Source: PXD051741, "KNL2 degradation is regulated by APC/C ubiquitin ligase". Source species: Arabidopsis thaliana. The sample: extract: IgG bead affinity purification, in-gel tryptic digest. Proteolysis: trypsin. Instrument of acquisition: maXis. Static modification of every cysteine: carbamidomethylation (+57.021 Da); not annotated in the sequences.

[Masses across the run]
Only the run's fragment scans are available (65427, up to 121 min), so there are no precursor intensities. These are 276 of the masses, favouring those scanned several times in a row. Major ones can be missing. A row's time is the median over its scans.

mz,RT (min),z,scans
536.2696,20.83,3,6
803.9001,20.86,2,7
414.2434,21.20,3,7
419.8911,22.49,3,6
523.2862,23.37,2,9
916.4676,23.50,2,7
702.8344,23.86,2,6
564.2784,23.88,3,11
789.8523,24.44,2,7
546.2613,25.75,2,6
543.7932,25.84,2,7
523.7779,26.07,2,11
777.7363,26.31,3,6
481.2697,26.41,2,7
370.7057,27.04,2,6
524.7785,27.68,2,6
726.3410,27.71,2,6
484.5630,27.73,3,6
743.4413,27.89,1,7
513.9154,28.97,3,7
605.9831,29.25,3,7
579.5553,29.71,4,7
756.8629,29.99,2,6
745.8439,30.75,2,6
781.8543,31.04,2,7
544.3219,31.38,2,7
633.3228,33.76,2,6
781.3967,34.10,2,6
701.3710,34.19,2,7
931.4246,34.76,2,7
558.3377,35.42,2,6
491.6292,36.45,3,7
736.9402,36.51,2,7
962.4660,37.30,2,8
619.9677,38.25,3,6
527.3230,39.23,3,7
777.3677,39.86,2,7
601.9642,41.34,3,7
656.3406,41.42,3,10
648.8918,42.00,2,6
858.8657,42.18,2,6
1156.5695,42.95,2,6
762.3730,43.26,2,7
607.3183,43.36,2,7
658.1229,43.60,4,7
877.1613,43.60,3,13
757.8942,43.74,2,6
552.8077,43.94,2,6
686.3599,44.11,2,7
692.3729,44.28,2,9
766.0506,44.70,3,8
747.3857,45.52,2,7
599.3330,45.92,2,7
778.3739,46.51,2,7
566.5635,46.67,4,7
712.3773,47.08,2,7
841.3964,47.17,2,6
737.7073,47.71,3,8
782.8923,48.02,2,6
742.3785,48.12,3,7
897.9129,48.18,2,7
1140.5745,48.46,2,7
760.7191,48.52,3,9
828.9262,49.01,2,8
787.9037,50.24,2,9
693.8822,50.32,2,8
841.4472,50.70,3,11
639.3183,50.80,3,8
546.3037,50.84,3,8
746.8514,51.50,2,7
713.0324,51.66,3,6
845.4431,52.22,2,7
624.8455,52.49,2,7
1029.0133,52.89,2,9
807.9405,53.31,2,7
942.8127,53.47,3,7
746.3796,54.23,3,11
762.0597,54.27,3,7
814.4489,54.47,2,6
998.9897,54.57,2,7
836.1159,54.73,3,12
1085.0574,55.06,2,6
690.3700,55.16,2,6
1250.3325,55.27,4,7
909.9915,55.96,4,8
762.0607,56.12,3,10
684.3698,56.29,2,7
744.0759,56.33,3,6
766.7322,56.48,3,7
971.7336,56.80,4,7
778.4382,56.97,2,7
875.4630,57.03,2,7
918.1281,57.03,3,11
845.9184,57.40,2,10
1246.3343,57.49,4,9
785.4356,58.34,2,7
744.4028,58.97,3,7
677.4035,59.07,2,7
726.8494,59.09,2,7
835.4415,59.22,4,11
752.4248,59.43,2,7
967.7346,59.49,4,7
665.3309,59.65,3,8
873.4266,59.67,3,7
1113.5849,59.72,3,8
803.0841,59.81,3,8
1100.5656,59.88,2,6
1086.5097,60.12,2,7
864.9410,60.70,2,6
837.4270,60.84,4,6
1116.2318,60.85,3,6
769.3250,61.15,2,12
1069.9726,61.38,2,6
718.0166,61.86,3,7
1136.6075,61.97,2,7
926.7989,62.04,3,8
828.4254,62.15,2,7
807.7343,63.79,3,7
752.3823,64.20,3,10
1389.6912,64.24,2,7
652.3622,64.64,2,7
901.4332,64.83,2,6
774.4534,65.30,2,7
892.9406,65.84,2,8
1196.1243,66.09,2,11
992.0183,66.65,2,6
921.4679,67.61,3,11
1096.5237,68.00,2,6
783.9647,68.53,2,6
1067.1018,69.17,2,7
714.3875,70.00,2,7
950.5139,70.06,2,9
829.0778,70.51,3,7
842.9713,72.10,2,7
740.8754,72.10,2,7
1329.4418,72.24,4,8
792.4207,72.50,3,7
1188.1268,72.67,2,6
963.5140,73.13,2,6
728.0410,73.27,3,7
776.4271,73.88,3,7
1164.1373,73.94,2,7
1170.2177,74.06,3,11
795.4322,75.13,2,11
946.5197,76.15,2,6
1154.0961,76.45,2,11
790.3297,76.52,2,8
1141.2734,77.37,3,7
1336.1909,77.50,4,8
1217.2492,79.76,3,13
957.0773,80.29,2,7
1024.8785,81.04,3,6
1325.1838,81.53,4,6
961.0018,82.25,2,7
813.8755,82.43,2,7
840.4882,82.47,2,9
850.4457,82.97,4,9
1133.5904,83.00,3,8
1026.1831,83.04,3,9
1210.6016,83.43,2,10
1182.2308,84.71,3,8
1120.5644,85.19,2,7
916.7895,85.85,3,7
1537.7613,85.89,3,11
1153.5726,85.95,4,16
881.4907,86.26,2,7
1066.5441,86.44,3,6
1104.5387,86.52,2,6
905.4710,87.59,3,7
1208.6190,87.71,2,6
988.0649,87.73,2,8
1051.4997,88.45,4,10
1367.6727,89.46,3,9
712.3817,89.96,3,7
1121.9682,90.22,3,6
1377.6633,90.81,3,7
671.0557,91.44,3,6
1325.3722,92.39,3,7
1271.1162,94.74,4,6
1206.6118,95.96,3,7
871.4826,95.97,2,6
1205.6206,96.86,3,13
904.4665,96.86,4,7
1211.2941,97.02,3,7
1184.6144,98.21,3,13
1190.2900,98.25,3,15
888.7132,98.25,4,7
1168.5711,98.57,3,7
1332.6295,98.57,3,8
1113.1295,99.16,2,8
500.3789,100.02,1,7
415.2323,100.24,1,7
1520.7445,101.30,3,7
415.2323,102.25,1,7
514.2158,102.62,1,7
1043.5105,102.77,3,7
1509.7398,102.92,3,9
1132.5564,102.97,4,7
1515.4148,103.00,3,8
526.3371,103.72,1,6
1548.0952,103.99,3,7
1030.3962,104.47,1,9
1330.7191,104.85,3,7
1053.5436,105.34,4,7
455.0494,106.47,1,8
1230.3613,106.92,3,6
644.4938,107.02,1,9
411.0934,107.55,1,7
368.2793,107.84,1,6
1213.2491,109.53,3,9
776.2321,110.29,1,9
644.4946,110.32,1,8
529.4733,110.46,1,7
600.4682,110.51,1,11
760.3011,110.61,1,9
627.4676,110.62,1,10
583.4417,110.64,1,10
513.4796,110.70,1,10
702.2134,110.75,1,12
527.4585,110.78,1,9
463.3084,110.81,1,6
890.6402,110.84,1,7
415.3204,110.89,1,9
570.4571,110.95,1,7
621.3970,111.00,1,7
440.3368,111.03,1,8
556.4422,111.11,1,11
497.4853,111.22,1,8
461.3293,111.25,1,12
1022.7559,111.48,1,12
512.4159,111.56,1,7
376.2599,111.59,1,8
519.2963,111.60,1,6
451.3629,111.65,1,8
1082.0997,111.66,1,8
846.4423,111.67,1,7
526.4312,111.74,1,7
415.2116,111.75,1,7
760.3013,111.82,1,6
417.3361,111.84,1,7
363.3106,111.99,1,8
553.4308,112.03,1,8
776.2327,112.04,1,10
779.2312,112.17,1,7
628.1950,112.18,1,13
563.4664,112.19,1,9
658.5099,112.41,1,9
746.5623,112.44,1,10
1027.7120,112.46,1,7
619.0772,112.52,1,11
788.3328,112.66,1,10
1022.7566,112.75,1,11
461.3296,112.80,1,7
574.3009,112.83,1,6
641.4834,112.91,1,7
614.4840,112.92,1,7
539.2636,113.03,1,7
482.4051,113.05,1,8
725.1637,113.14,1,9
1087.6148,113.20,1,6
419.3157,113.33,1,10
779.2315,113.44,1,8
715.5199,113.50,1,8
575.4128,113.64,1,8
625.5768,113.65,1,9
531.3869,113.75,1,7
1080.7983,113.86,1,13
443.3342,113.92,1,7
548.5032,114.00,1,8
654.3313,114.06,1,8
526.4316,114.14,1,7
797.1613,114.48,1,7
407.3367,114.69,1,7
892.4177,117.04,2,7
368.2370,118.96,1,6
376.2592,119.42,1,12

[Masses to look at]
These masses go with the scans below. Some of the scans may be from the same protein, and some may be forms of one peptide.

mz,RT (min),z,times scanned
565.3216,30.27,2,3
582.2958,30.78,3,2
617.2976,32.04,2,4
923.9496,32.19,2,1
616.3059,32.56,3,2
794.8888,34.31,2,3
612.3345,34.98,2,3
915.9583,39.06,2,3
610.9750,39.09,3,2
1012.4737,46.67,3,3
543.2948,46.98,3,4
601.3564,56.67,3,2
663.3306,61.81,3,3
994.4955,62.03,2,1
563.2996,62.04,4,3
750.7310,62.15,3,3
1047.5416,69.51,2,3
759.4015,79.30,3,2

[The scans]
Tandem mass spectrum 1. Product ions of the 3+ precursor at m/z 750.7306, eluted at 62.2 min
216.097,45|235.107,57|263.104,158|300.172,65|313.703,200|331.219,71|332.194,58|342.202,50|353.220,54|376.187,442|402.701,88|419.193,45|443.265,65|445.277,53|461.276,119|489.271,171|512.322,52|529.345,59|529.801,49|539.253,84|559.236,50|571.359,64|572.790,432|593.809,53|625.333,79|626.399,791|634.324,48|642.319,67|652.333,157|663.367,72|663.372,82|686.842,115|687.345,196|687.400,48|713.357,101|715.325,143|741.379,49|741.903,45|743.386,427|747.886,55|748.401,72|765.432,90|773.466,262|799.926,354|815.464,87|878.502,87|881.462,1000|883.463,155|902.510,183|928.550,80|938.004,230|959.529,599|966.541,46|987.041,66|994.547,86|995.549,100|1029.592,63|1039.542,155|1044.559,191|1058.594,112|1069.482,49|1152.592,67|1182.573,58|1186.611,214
Peak identities: 881.462 y14^2+; 376.187 b3; 572.790 y9^2+; 743.386 y12^2+; 799.926 y13^2+; 938.004 y15^2+; 489.271 b4; 263.104 b2; 652.333 b5; 461.276 a4; 686.842 y11^2+; 402.701 y6^2+; 878.502 b7; 994.547 y16^2+; 663.367 y16^3+; 331.219 y2; 235.107 a2; 342.202 internal-DLI; 634.324 b5-18
Call: FDLIYLILDKPDEQTDRR
Chance of being right: 0.99
Other possibilities: none
Source protein: DNA replication licensing factor MCM4 (MCM4, Q0WVF5)

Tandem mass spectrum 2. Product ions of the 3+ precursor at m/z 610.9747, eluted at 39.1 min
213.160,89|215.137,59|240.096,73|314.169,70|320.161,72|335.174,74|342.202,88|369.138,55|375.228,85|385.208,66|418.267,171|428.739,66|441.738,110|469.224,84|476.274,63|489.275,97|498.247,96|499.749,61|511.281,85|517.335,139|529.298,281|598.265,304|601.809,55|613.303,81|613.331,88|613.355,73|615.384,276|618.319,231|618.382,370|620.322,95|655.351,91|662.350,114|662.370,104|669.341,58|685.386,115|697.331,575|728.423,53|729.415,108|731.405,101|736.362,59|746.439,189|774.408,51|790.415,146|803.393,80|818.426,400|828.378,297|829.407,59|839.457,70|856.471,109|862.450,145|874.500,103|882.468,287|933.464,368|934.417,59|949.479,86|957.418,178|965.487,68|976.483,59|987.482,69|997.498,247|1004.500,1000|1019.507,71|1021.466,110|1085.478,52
Peak identities: 697.331 b6; 618.382 y6; 598.265 b5; 828.378 b7; 746.439 y7; 957.418 b8; 418.267 y4; 517.335 y5; 729.415 y7-17; 874.500 y8; 469.224 b4; 669.341 a6; 1085.478 b9
Call: SMLHEVMEQQTVSIAK
Chance of being right: 0.99
Other possibilities: none
Source protein: DNA replication licensing factor MCM4 (MCM4, Q0WVF5)

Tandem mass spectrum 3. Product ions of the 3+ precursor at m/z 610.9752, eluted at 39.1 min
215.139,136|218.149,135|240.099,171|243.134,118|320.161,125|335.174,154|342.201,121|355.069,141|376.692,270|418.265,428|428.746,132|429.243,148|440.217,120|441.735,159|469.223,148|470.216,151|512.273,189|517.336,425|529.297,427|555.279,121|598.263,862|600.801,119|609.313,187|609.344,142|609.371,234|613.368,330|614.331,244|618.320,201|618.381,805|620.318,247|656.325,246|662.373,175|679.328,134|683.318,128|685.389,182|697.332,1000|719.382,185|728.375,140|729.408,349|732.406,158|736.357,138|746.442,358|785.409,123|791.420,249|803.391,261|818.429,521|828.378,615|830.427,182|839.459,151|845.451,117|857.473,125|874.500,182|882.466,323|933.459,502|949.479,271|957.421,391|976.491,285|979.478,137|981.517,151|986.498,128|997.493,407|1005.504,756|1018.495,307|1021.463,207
The same precursor as scan 2 and at about the same time. The peaks in common include that scan's b6, b7, b8, y4, y5, y6, y7 and y8.
Peak identities: 697.332 b6; 598.263 b5; 618.381 y6; 828.378 b7; 418.265 y4; 517.336 y5; 957.421 b8; 746.442 y7; 729.408 y7-17; 874.500 y8; 470.216 b8-18^2+; 469.223 b4; 429.243 y8-17^2+; 218.149 y2; 679.328 b6-18; 428.746 y8-18^2+; 986.498 y9-17; 857.473 y8-17
Call: SMLHEVMEQQTVSIAK
Chance of being right: 0.99
Other possibilities: none
Source protein: DNA replication licensing factor MCM4 (MCM4, Q0WVF5)

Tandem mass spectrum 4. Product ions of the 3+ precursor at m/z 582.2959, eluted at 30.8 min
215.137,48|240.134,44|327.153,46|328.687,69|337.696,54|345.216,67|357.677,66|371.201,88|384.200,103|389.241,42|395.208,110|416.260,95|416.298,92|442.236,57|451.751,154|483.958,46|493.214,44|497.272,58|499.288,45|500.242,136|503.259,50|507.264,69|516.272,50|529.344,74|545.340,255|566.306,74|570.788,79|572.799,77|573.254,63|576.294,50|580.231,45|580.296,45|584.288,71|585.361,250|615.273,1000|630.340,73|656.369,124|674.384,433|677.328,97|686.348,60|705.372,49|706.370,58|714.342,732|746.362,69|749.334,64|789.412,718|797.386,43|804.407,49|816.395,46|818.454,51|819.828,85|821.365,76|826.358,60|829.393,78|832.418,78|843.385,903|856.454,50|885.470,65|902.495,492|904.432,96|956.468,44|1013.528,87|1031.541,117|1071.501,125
Peak identities: 615.273 b5; 843.385 b7; 714.342 b6; 789.412 y6; 902.495 y7; 674.384 y5; 545.340 y4; 451.751 y7^2+; 500.242 b4; 1071.501 b9; 656.369 y5-18; 1031.541 y8; 395.208 y6^2+; 416.298 y3; 371.201 b3; 1013.528 y8-18; 328.687 y5-18^2+; 507.264 y8-18^2+; 357.677 b6^2+; 885.470 y7-17; 686.348 a6; 826.358 b7-17; 337.696 y5^2+; 516.272 y8^2+; 576.294 parent-18^3+; 956.468 b8
Call: RVDEDVELDEEKLR
Chance of being right: 0.99
Other possibilities: none
Source protein: DNA replication licensing factor MCM4 (MCM4, Q0WVF5)

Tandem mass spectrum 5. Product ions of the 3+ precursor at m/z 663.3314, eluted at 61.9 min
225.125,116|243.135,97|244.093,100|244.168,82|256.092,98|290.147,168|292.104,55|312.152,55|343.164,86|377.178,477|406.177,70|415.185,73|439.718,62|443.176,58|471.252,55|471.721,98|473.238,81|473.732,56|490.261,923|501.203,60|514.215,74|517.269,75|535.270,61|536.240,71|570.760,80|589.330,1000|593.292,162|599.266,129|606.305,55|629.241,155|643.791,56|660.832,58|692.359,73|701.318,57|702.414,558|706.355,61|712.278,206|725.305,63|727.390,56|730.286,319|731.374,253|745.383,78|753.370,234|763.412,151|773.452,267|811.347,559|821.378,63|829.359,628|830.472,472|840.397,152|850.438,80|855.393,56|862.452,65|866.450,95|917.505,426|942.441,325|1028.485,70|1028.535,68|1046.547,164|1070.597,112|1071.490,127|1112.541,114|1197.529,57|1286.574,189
Peak identities: 589.330 y5; 490.261 y4; 829.359 b8; 811.347 b8-18; 702.414 y6; 377.178 y3; 830.472 y8; 917.505 y9; 942.441 b9; 730.286 b7; 773.452 y7; 712.278 b7-18; 1286.574 b13; 290.147 y2; 1046.547 y10; 629.241 b6; 1071.490 b10; 225.125 internal-LE-18; 243.135 internal-LE; 473.238 y4-17; 514.215 internal-PETGE; 415.185 a4; 1028.535 y10-18; 443.176 b4; 1197.529 b12-18
Call: DPETGETVLESGALVLSDR
Chance of being right: 0.99
Other possibilities: none
Source protein: DNA replication licensing factor MCM4 (MCM4, Q0WVF5)

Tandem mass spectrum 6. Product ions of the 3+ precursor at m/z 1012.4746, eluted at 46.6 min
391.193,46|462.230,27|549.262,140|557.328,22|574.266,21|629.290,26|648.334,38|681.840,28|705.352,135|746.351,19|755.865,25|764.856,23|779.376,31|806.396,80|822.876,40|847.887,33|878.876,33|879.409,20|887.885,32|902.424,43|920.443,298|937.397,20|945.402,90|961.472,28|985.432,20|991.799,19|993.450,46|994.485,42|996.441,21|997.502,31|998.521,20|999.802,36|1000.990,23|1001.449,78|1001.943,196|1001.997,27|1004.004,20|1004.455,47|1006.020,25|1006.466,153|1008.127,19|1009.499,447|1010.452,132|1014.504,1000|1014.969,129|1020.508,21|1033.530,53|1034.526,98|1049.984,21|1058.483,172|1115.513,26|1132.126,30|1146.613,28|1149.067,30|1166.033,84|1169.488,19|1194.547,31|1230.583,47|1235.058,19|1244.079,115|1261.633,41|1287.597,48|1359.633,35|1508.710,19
Peak identities: 920.443 y9; 1001.943 b19^2+; 1058.483 b20^2+; 1006.466 parent-18^3+; 549.262 y5; 705.352 y7; 1244.079 b24^2+; 945.402 b18^2+; 1166.033 b22^2+; 806.396 y8; 1033.530 y10; 1287.597 b25^2+; 391.193 y3; 902.424 y9-18; 1261.633 y12; 648.334 y6; 1359.633 y26^2+; 878.876 b17-18^2+; 887.885 b17^2+; 1194.547 b23^2+; 1146.613 y11; 462.230 y4; 1115.513 b21^2+; 764.856 b15^2+; 1049.984 b20-17^2+; 574.266 b5; 1235.058 b24-18^2+
Call: VAM(ox)QQSATDHATGTIDMDLINTGVSASER
Chance of being right: 0.98
Other possibilities: none
Source protein: DNA replication licensing factor MCM4 (MCM4, Q0WVF5)

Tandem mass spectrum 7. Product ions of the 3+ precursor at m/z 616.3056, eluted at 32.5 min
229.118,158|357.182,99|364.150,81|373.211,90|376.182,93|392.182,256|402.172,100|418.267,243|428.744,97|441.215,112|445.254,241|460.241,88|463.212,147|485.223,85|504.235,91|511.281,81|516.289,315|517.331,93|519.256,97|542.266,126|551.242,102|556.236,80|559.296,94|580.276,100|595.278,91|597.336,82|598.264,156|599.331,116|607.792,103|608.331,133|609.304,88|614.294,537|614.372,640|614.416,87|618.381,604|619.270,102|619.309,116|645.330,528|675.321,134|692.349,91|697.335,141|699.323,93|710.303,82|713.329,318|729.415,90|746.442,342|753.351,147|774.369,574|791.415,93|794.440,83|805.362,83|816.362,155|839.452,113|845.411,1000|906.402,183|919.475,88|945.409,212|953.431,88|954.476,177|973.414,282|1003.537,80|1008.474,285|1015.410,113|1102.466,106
Against scan 3, the neutral mass is about 15.99 Da heavier. Shared peaks include that scan's b5, b6, y4, y5, y6 and y7. Shifted by that mass: that scan's b8 to 973.414.
Peak identities: 618.381 y6; 746.442 y7; 973.414 b8; 418.267 y4; 598.264 b5; 697.335 b6; 551.242 b9^2+; 428.744 y8-18^2+; 517.331 y5; 729.415 y7-17; 1003.537 y9
Call: SMLHEVM(ox)EQQTVSIAK
Chance of being right: 0.95
Other possibilities: none
Source protein: DNA replication licensing factor MCM4 (MCM4, Q0WVF5)

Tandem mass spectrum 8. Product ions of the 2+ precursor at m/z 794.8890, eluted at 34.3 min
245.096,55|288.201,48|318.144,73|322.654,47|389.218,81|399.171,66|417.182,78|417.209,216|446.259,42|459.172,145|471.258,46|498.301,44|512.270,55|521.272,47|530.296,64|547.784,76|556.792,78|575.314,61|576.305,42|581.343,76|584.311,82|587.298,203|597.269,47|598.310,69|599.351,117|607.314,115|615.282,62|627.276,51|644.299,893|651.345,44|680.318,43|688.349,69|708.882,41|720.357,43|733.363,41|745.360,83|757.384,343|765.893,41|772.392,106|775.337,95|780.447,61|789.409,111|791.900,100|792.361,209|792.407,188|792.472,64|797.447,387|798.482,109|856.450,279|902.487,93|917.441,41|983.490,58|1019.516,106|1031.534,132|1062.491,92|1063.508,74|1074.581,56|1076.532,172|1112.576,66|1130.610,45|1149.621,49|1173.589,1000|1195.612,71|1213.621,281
Relative to scan 4, this peptide measures about 156.10 Da lighter. Recurring here: that scan's y6, y7 and y8. Shifted by that mass: that scan's b5 to 459.172 (b4 here).
Peak identities: 459.172 b4; 1031.534 y8; 789.409 y6; 772.392 y6-17; 902.487 y7; 745.360 y12^2+; 556.792 y9-18^2+; 1112.576 y9-18; 288.201 y2; 1130.610 y9
Call: VDEDVELDEEKLR
Chance of being right: 0.90
Other possibilities: none
Source protein: DNA replication licensing factor MCM4 (MCM4, Q0WVF5)

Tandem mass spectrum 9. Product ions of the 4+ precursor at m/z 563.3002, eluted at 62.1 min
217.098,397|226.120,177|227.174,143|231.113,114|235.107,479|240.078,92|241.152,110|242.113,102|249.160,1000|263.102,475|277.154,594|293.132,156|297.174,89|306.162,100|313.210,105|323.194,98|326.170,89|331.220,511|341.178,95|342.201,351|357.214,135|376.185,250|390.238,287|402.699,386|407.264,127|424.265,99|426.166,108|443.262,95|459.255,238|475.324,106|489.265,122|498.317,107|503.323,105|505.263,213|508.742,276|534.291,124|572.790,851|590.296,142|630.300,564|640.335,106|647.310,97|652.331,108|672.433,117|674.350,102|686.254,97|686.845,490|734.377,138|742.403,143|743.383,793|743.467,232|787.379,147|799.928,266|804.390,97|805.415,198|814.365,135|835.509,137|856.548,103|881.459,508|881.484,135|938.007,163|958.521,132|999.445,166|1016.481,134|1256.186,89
The same neutral mass as scan 1, in a different charge state and at about the same time. Shared peaks include scan 1's y2, y6^2+, y9^2+, y11^2+, y12^2+, y13^2+, y14^2+ and y15^2+.
Peak identities: 249.160 internal-IY-28; 572.790 y9^2+; 743.383 y12^2+; 277.154 internal-IY; 630.300 y10^2+; 331.220 y2; 881.459 y14^2+; 686.845 y11^2+; 235.107 a2; 263.102 b2; 402.699 y6^2+; 342.201 internal-DLI; 390.238 internal-LIY; 508.742 y8^2+; 799.928 y13^2+; 376.185 b3; 505.263 internal-DLIY; 999.445 y8-17; 938.007 y15^2+; 787.379 y6-17; 227.174 internal-LI; 734.377 y12-18^2+; 357.214 internal-LDK; 1016.481 y8; 489.265 b4; 652.331 b5; 503.323 internal-LIYL; 313.210 y2-18; 804.390 y6; 341.178 internal-DKP
Call: FDLIYLILDKPDEQTDRR
Chance of being right: 0.99
Other possibilities: none
Source protein: DNA replication licensing factor MCM4 (MCM4, Q0WVF5)

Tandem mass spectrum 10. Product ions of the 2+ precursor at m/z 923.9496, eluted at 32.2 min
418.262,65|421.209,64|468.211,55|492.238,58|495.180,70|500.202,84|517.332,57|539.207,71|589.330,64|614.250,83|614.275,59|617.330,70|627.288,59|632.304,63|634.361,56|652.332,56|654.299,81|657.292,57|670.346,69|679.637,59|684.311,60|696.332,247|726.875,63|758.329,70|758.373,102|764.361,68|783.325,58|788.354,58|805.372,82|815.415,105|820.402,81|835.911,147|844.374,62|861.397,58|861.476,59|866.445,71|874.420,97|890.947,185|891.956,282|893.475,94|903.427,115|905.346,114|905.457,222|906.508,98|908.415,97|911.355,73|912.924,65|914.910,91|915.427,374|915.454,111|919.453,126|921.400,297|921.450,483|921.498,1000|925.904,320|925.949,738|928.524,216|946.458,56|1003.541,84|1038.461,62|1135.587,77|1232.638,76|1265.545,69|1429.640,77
Same neutral mass as scan 7, at another charge and at about the same time. Recurring here: that scan's y4, y5 and y9.
Peak identities: 891.956 parent-64^2+; 758.373 y13^2+; 1003.541 y9; 1429.640 b12; 418.262 y4; 844.374 b7; 517.332 y5
Call: SMLHEVM(ox)EQQTVSIAK
Chance of being right: 0.85
Other possibilities: none
Source protein: DNA replication licensing factor MCM4 (MCM4, Q0WVF5)

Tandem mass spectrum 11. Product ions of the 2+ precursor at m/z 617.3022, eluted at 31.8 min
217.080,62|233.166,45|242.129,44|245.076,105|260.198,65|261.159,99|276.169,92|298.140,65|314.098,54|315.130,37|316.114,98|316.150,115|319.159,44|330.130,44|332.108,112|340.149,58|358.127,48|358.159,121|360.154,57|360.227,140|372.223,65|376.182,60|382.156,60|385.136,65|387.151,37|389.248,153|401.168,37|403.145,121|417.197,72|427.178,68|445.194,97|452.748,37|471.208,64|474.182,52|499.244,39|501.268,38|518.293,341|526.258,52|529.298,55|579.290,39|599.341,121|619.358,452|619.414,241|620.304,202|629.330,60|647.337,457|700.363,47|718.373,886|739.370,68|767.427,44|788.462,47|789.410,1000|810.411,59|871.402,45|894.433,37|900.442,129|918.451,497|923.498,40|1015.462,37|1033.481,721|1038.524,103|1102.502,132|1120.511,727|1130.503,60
Peak identities: 789.410 y7; 718.373 y6; 1120.511 y10; 1033.481 y9; 918.451 y8; 647.337 y5; 518.293 y4; 389.248 y3; 1102.502 y10-18; 900.442 y8-18; 403.145 internal-SDEA; 316.150 b3; 332.108 internal-SDE; 245.076 internal-DE; 316.114 internal-DEA; 445.194 b4; 276.169 y2; 417.197 a4; 427.178 b4-18; 372.223 y3-17; 298.140 b3-18; 217.080 internal-DE-28; 629.330 y5-18; 314.098 internal-SDE-18; 700.363 y6-18; 330.130 internal-AEE; 501.268 y4-17; 401.168 internal-EAAE; 387.151 internal-DEAA; 1015.462 y9-18
Call: LSDEAAEELTR
Chance of being right: 0.99
Other possibilities: none
Source protein: DNA replication licensing factor MCM4 (MCM4, Q0WVF5)

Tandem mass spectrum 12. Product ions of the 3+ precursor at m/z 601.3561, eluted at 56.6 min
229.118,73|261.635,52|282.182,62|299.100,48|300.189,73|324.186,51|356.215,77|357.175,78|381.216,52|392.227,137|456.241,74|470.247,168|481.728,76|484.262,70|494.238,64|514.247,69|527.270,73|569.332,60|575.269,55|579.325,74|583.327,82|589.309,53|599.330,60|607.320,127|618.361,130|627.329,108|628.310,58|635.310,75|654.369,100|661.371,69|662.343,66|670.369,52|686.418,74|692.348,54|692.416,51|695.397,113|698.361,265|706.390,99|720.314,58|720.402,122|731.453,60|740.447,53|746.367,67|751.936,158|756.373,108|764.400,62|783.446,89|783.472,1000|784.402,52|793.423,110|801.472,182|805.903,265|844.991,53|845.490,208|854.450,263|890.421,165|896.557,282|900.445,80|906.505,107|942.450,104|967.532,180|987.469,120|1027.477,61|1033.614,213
Peak identities: 783.472 y7; 896.557 y8; 1033.614 y9; 801.472 y14^2+; 751.936 y13^2+; 695.397 y12^2+; 906.505 b8; 357.175 internal-IEN; 686.418 y6; 300.189 b3; 494.238 internal-ENIH; 282.182 b3-18; 844.991 y15^2+
Call: LSVIENIHLPPTLLSR
Chance of being right: 0.99
Other possibilities: none
Source protein: DNA replication licensing factor MCM4 (MCM4, Q0WVF5)

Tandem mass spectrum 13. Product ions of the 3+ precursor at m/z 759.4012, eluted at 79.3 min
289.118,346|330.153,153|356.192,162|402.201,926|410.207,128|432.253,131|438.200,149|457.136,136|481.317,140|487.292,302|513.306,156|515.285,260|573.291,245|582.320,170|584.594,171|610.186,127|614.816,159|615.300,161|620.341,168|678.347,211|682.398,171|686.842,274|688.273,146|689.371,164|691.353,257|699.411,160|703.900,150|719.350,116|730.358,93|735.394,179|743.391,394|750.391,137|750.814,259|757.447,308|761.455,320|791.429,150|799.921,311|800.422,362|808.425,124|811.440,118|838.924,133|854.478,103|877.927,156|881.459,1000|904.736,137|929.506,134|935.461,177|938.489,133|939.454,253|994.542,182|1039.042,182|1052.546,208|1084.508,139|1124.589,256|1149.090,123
Peak identities: 881.459 y14^2+; 402.201 b3; 743.391 y12^2+; 800.422 y13^2+ iso1; 289.118 b2; 799.921 y13^2+; 487.292 a4; 686.842 y11^2+; 515.285 b4; 678.347 b5; 994.542 y16^2+; 791.429 b6
Call: (+26)-FDLIYLILDKPDEQTDRR
Chance of being right: 0.40
Other possibilities: none
Source protein: DNA replication licensing factor MCM4 (MCM4, Q0WVF5), if the peptide is right

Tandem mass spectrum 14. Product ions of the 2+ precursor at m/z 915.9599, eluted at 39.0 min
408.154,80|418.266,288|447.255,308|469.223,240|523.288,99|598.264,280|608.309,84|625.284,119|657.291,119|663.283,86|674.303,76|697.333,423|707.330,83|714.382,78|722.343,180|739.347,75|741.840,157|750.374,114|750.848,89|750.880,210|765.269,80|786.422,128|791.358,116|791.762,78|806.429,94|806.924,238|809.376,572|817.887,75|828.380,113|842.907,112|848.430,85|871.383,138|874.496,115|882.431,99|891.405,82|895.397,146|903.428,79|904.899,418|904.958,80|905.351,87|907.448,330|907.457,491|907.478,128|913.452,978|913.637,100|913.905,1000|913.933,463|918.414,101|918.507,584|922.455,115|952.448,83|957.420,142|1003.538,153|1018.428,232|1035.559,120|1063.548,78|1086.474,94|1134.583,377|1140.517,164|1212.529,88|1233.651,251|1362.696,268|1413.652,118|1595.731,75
The same neutral mass as scan 3, at another charge and at about the same time. Shared peaks include scan 3's b4, b5, b6, b7, b8, y4 and y8.
Peak identities: 697.333 b6; 1134.583 y10; 907.448 parent-17^2+; 418.266 y4; 598.264 b5; 1362.696 y12; 1233.651 y11; 469.223 b4; 806.924 y14^2+; 741.840 b13-18^2+; 1003.538 y9; 957.420 b8; 1413.652 b12; 874.496 y8; 750.374 y13^2+; 828.380 b7; 842.907 b15^2+; 750.848 b13^2+; 707.330 b12^2+
Call: SMLHEVMEQQTVSIAK
Chance of being right: 0.99
Other possibilities: none
Source protein: DNA replication licensing factor MCM4 (MCM4, Q0WVF5)

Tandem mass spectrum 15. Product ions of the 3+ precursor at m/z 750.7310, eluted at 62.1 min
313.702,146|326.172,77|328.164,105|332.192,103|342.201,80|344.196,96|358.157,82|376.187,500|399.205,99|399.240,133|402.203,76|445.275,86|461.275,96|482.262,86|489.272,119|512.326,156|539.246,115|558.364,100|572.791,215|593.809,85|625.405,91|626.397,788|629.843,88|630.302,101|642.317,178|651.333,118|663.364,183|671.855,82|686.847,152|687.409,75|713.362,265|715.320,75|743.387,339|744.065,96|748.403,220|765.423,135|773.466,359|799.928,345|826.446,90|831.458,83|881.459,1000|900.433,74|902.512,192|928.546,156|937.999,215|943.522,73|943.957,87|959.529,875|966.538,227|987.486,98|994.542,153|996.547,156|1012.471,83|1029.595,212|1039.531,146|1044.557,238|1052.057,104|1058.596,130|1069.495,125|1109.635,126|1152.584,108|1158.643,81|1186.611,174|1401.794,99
The same neutral mass as scan 9, in a different charge state and at about the same time. Recurring here: scan 9's b4, y9^2+, y10^2+, y11^2+, y12^2+, y13^2+, y14^2+ and y15^2+.
Peak identities: 881.459 y14^2+; 376.187 b3; 799.928 y13^2+; 743.387 y12^2+; 937.999 y15^2+; 572.791 y9^2+; 663.364 y16^3+; 994.542 y16^2+; 686.847 y11^2+; 765.423 b6; 489.272 b4; 1052.057 y17^2+; 630.302 y10^2+; 461.275 a4; 342.201 internal-DLI
Call: FDLIYLILDKPDEQTDRR
Chance of being right: 0.99
Other possibilities: none
Source protein: DNA replication licensing factor MCM4 (MCM4, Q0WVF5)

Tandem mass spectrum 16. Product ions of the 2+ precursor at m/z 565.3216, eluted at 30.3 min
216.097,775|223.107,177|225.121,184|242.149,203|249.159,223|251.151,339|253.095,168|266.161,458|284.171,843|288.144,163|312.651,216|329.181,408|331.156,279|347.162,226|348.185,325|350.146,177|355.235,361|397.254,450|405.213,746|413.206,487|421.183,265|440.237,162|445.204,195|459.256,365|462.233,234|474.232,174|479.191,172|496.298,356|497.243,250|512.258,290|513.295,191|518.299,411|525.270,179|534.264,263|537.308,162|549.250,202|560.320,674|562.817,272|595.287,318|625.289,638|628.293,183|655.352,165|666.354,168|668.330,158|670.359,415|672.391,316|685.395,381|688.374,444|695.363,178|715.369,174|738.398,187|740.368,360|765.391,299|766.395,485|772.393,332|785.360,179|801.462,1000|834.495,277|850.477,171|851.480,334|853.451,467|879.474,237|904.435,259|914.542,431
Peak identities: 801.462 y6; 284.171 y2; 216.097 b2; 405.213 internal-LQY; 560.320 y4; 266.161 y2-18; 397.254 y3; 688.374 y5; 914.542 y7; 518.299 internal-LLQY; 329.181 b3; 355.235 internal-QLL; 513.295 y8-17^2+; 715.369 b6-18
Call: SQLLQYIHK
Chance of being right: 0.99
Other possibilities: none
Source protein: DNA replication licensing factor MCM4 (MCM4, Q0WVF5)

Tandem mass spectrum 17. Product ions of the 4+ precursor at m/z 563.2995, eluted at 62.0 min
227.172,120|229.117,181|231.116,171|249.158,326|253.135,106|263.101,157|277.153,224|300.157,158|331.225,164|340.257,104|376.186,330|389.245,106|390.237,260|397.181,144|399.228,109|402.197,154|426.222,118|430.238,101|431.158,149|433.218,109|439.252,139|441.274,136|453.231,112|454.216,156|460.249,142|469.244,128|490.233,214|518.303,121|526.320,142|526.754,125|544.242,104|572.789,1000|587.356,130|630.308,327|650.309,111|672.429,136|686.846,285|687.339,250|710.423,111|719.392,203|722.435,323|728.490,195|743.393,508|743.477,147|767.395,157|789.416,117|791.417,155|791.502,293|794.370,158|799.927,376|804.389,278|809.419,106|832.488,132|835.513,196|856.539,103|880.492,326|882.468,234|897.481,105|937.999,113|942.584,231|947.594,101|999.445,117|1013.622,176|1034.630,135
The same neutral mass as scan 1, in a different charge state and at about the same time. Recurring here: scan 1's b2, b3, y2, y9^2+, y11^2+, y12^2+, y13^2+ and y15^2+.
Peak identities: 572.789 y9^2+; 743.393 y12^2+; 799.927 y13^2+; 376.186 b3; 630.308 y10^2+; 686.846 y11^2+; 804.389 y6; 390.237 internal-LIY; 331.225 y2; 263.101 b2; 791.417 y13-17^2+; 999.445 y8-17; 937.999 y15^2+; 340.257 internal-LIL
Call: FDLIYLILDKPDEQTDRR
Chance of being right: 0.99
Other possibilities: none
Source protein: DNA replication licensing factor MCM4 (MCM4, Q0WVF5)

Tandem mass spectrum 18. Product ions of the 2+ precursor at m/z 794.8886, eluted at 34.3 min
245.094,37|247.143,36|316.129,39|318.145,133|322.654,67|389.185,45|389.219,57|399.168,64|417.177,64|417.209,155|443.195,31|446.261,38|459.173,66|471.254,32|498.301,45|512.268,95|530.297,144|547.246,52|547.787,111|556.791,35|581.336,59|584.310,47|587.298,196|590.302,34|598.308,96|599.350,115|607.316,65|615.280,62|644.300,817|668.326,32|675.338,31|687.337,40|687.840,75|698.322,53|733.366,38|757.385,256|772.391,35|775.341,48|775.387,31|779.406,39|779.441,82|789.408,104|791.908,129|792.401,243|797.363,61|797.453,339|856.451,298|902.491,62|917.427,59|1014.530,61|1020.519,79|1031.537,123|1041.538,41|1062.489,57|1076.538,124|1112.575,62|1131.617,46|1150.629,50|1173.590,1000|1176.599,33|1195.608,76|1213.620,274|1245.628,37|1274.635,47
The same precursor as scan 8 and at about the same time. Shared peaks include scan 8's b4, y6, y7 and y8.
Peak identities: 1031.537 y8; 789.408 y6; 687.840 y11^2+; 459.173 b4; 902.491 y7; 1245.628 y10
Call: VDEDVELDEEKLR
Chance of being right: 0.90
Other possibilities: none
Source protein: DNA replication licensing factor MCM4 (MCM4, Q0WVF5)

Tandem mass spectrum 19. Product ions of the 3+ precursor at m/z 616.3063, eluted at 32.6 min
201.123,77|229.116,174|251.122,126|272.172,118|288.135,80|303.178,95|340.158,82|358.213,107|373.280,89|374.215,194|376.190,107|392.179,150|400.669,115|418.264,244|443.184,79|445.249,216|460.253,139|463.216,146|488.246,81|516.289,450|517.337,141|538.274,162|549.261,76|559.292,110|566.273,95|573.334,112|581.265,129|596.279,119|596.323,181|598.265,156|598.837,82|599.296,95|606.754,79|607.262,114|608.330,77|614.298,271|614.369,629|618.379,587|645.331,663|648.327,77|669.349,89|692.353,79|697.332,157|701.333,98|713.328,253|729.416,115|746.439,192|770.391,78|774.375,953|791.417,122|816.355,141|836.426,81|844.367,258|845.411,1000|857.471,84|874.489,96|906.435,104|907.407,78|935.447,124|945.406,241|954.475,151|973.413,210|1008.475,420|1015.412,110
Same precursor as scan 7 and at about the same time. The peaks in common include scan 7's b5, b6, b8, y4, y5, y6 and y7.
Peak identities: 618.379 y6; 844.367 b7; 418.264 y4; 973.413 b8; 746.439 y7; 697.332 b6; 598.265 b5; 517.337 y5; 729.416 y7-17; 874.489 y8; 857.471 y8-17; 606.754 b10-17^2+; 201.123 y2-17
Call: SMLHEVM(ox)EQQTVSIAK
Chance of being right: 0.98
Other possibilities: none
Source protein: DNA replication licensing factor MCM4 (MCM4, Q0WVF5)

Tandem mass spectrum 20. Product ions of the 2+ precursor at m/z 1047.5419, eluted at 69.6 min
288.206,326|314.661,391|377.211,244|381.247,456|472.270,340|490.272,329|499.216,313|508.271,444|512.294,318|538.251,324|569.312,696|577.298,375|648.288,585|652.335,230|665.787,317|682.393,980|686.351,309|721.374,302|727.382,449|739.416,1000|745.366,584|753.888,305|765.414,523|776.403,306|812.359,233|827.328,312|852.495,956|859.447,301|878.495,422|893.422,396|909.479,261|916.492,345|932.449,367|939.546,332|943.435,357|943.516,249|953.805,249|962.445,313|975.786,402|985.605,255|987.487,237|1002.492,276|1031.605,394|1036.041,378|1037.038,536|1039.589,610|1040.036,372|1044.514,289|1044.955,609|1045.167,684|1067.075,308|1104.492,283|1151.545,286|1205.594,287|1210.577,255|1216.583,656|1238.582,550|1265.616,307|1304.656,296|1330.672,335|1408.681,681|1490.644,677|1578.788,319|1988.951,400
Against scan 1, the neutral mass is about 156.10 Da lighter. Shared peaks include scan 1's b5 and b7. Shifted by that mass, divided by the ion's charge: that scan's y16^2+ to 916.492 (y15^2+ here).
Peak identities: 1216.583 y10; 648.288 y5; 765.414 b6; 878.495 b7; 916.492 y15^2+; 652.335 b5
Call: FDLIYLILDKPDEQTDR
Chance of being right: 0.90
Other possibilities: none
Source protein: DNA replication licensing factor MCM4 (MCM4, Q0WVF5)

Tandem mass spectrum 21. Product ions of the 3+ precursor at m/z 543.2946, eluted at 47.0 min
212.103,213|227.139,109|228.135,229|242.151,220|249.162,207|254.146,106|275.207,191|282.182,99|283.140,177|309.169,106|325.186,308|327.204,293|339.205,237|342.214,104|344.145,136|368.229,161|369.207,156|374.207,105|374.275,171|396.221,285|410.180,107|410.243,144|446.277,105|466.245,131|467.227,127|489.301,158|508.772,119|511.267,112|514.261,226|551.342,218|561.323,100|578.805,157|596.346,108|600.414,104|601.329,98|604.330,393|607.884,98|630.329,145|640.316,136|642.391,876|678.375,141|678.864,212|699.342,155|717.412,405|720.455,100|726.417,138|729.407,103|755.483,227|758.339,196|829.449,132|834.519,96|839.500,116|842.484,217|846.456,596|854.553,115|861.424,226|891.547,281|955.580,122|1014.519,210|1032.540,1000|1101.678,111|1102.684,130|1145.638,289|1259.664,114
Peak identities: 1032.540 y8; 846.456 y7; 717.412 y6; 604.330 y5; 325.186 internal-PNI; 1145.638 y9; 396.221 internal-LAPN; 678.864 y11^2+; 1014.519 y8-18; 275.207 y2; 283.140 internal-APN; 374.275 y3; 489.301 y4; 369.207 b4; 630.329 y10^2+; 344.145 internal-LDD; 1259.664 y10; 511.267 internal-PNIW; 596.346 b6; 254.146 b3-18
Call: SLAPNIWELDDVKK
Chance of being right: 0.99
Other possibilities: none
Source protein: DNA replication licensing factor MCM4 (MCM4, Q0WVF5)
Probably mixed in: APLQLPIGPHQVLLK (3+), giving 282.182 b3; 410.243 b4; 834.519 y7; 891.547 y8; 1101.678 y10

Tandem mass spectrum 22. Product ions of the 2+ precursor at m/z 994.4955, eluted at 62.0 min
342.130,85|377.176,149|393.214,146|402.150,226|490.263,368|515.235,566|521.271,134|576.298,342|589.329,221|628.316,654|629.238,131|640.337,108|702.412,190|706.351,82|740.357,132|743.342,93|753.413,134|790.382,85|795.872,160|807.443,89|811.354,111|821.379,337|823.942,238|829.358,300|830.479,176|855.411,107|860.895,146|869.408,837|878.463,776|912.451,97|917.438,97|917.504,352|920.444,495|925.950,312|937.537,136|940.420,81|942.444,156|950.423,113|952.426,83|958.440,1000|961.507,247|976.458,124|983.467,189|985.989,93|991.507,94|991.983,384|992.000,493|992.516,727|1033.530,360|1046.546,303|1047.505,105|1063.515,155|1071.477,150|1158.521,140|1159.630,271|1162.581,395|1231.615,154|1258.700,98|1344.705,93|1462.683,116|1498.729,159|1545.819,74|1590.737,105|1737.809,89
Same neutral mass as scan 5, at another charge and at about the same time. Shared peaks include scan 5's b10, y3, y4, y5, y6, y8, y9 and y10.
Peak identities: 490.263 y4; 917.504 y9; 1046.546 y10; 829.358 b8; 1159.630 y11; 823.942 y16^2+; 589.329 y5; 702.412 y6; 830.479 y8; 1498.729 b15; 942.444 b9; 1071.477 b10; 377.176 y3; 1158.521 b11; 629.238 b6; 811.354 b8-18; 1258.700 y12; 985.989 parent-17^2+; 342.130 b3; 1545.819 y15
Call: DPETGETVLESGALVLSDR
Chance of being right: 0.99
Other possibilities: none
Source protein: DNA replication licensing factor MCM4 (MCM4, Q0WVF5)

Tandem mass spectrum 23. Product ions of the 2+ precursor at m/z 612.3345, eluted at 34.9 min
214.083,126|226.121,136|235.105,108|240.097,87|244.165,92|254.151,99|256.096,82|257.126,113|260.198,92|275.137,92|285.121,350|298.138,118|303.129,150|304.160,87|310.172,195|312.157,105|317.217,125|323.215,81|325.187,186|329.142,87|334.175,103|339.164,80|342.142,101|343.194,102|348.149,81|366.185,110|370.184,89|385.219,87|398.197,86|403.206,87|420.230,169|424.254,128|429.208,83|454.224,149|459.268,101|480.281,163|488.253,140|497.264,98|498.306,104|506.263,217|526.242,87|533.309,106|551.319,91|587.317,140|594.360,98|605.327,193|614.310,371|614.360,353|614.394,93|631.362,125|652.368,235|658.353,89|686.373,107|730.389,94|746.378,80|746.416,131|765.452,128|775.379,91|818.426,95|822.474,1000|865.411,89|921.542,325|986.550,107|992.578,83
Peak identities: 822.474 y8; 285.121 b4-18; 921.542 y9; 652.368 y6; 480.281 y4; 303.129 b4; 765.452 y7; 214.083 b3-18; 317.217 y3; 334.175 internal-AYV; 275.137 a4; 551.319 y5; 992.578 y10
Call: GSSAVGLTAYVAK
Chance of being right: 0.99
Other possibilities: none
Source protein: DNA replication licensing factor MCM4 (MCM4, Q0WVF5)

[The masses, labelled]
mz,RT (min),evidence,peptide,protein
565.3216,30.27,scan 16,SQLLQYIHK,MCM4
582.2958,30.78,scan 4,RVDEDVELDEEKLR,MCM4
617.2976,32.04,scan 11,LSDEAAEELTR,MCM4
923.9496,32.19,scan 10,SMLHEVM(ox)EQQTVSIAK,MCM4
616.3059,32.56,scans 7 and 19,SMLHEVM(ox)EQQTVSIAK,MCM4
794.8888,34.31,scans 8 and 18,VDEDVELDEEKLR,MCM4
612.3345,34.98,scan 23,GSSAVGLTAYVAK,MCM4
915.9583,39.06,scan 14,SMLHEVMEQQTVSIAK,MCM4
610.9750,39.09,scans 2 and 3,SMLHEVMEQQTVSIAK,MCM4
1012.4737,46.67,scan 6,VAM(ox)QQSATDHATGTIDMDLINTGVSASER,MCM4
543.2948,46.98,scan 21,SLAPNIWELDDVKK,MCM4
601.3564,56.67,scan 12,LSVIENIHLPPTLLSR,MCM4
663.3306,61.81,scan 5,DPETGETVLESGALVLSDR,MCM4
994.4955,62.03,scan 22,DPETGETVLESGALVLSDR,MCM4
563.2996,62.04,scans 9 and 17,FDLIYLILDKPDEQTDRR,MCM4
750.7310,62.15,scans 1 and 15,FDLIYLILDKPDEQTDRR,MCM4
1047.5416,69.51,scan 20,FDLIYLILDKPDEQTDR,MCM4
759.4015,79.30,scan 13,(+26)-FDLIYLILDKPDEQTDRR (only a guess),"MCM4, if the peptide is right"

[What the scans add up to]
- Scans 1, 2, 3, 4, 5, 6, 7, 8, 9, 10, 11, 12, 14, 15, 16, 17, 18, 19, 20, 21, 22 and 23: 12 peptides of DNA replication licensing factor MCM4 (MCM4, Q0WVF5). These scans cover residues 411-424, 442-455, 492-500, 512-543, 560-575, 603-636, 677-687 and 746-774 of its 847 residues. Scan 13 may belong here too.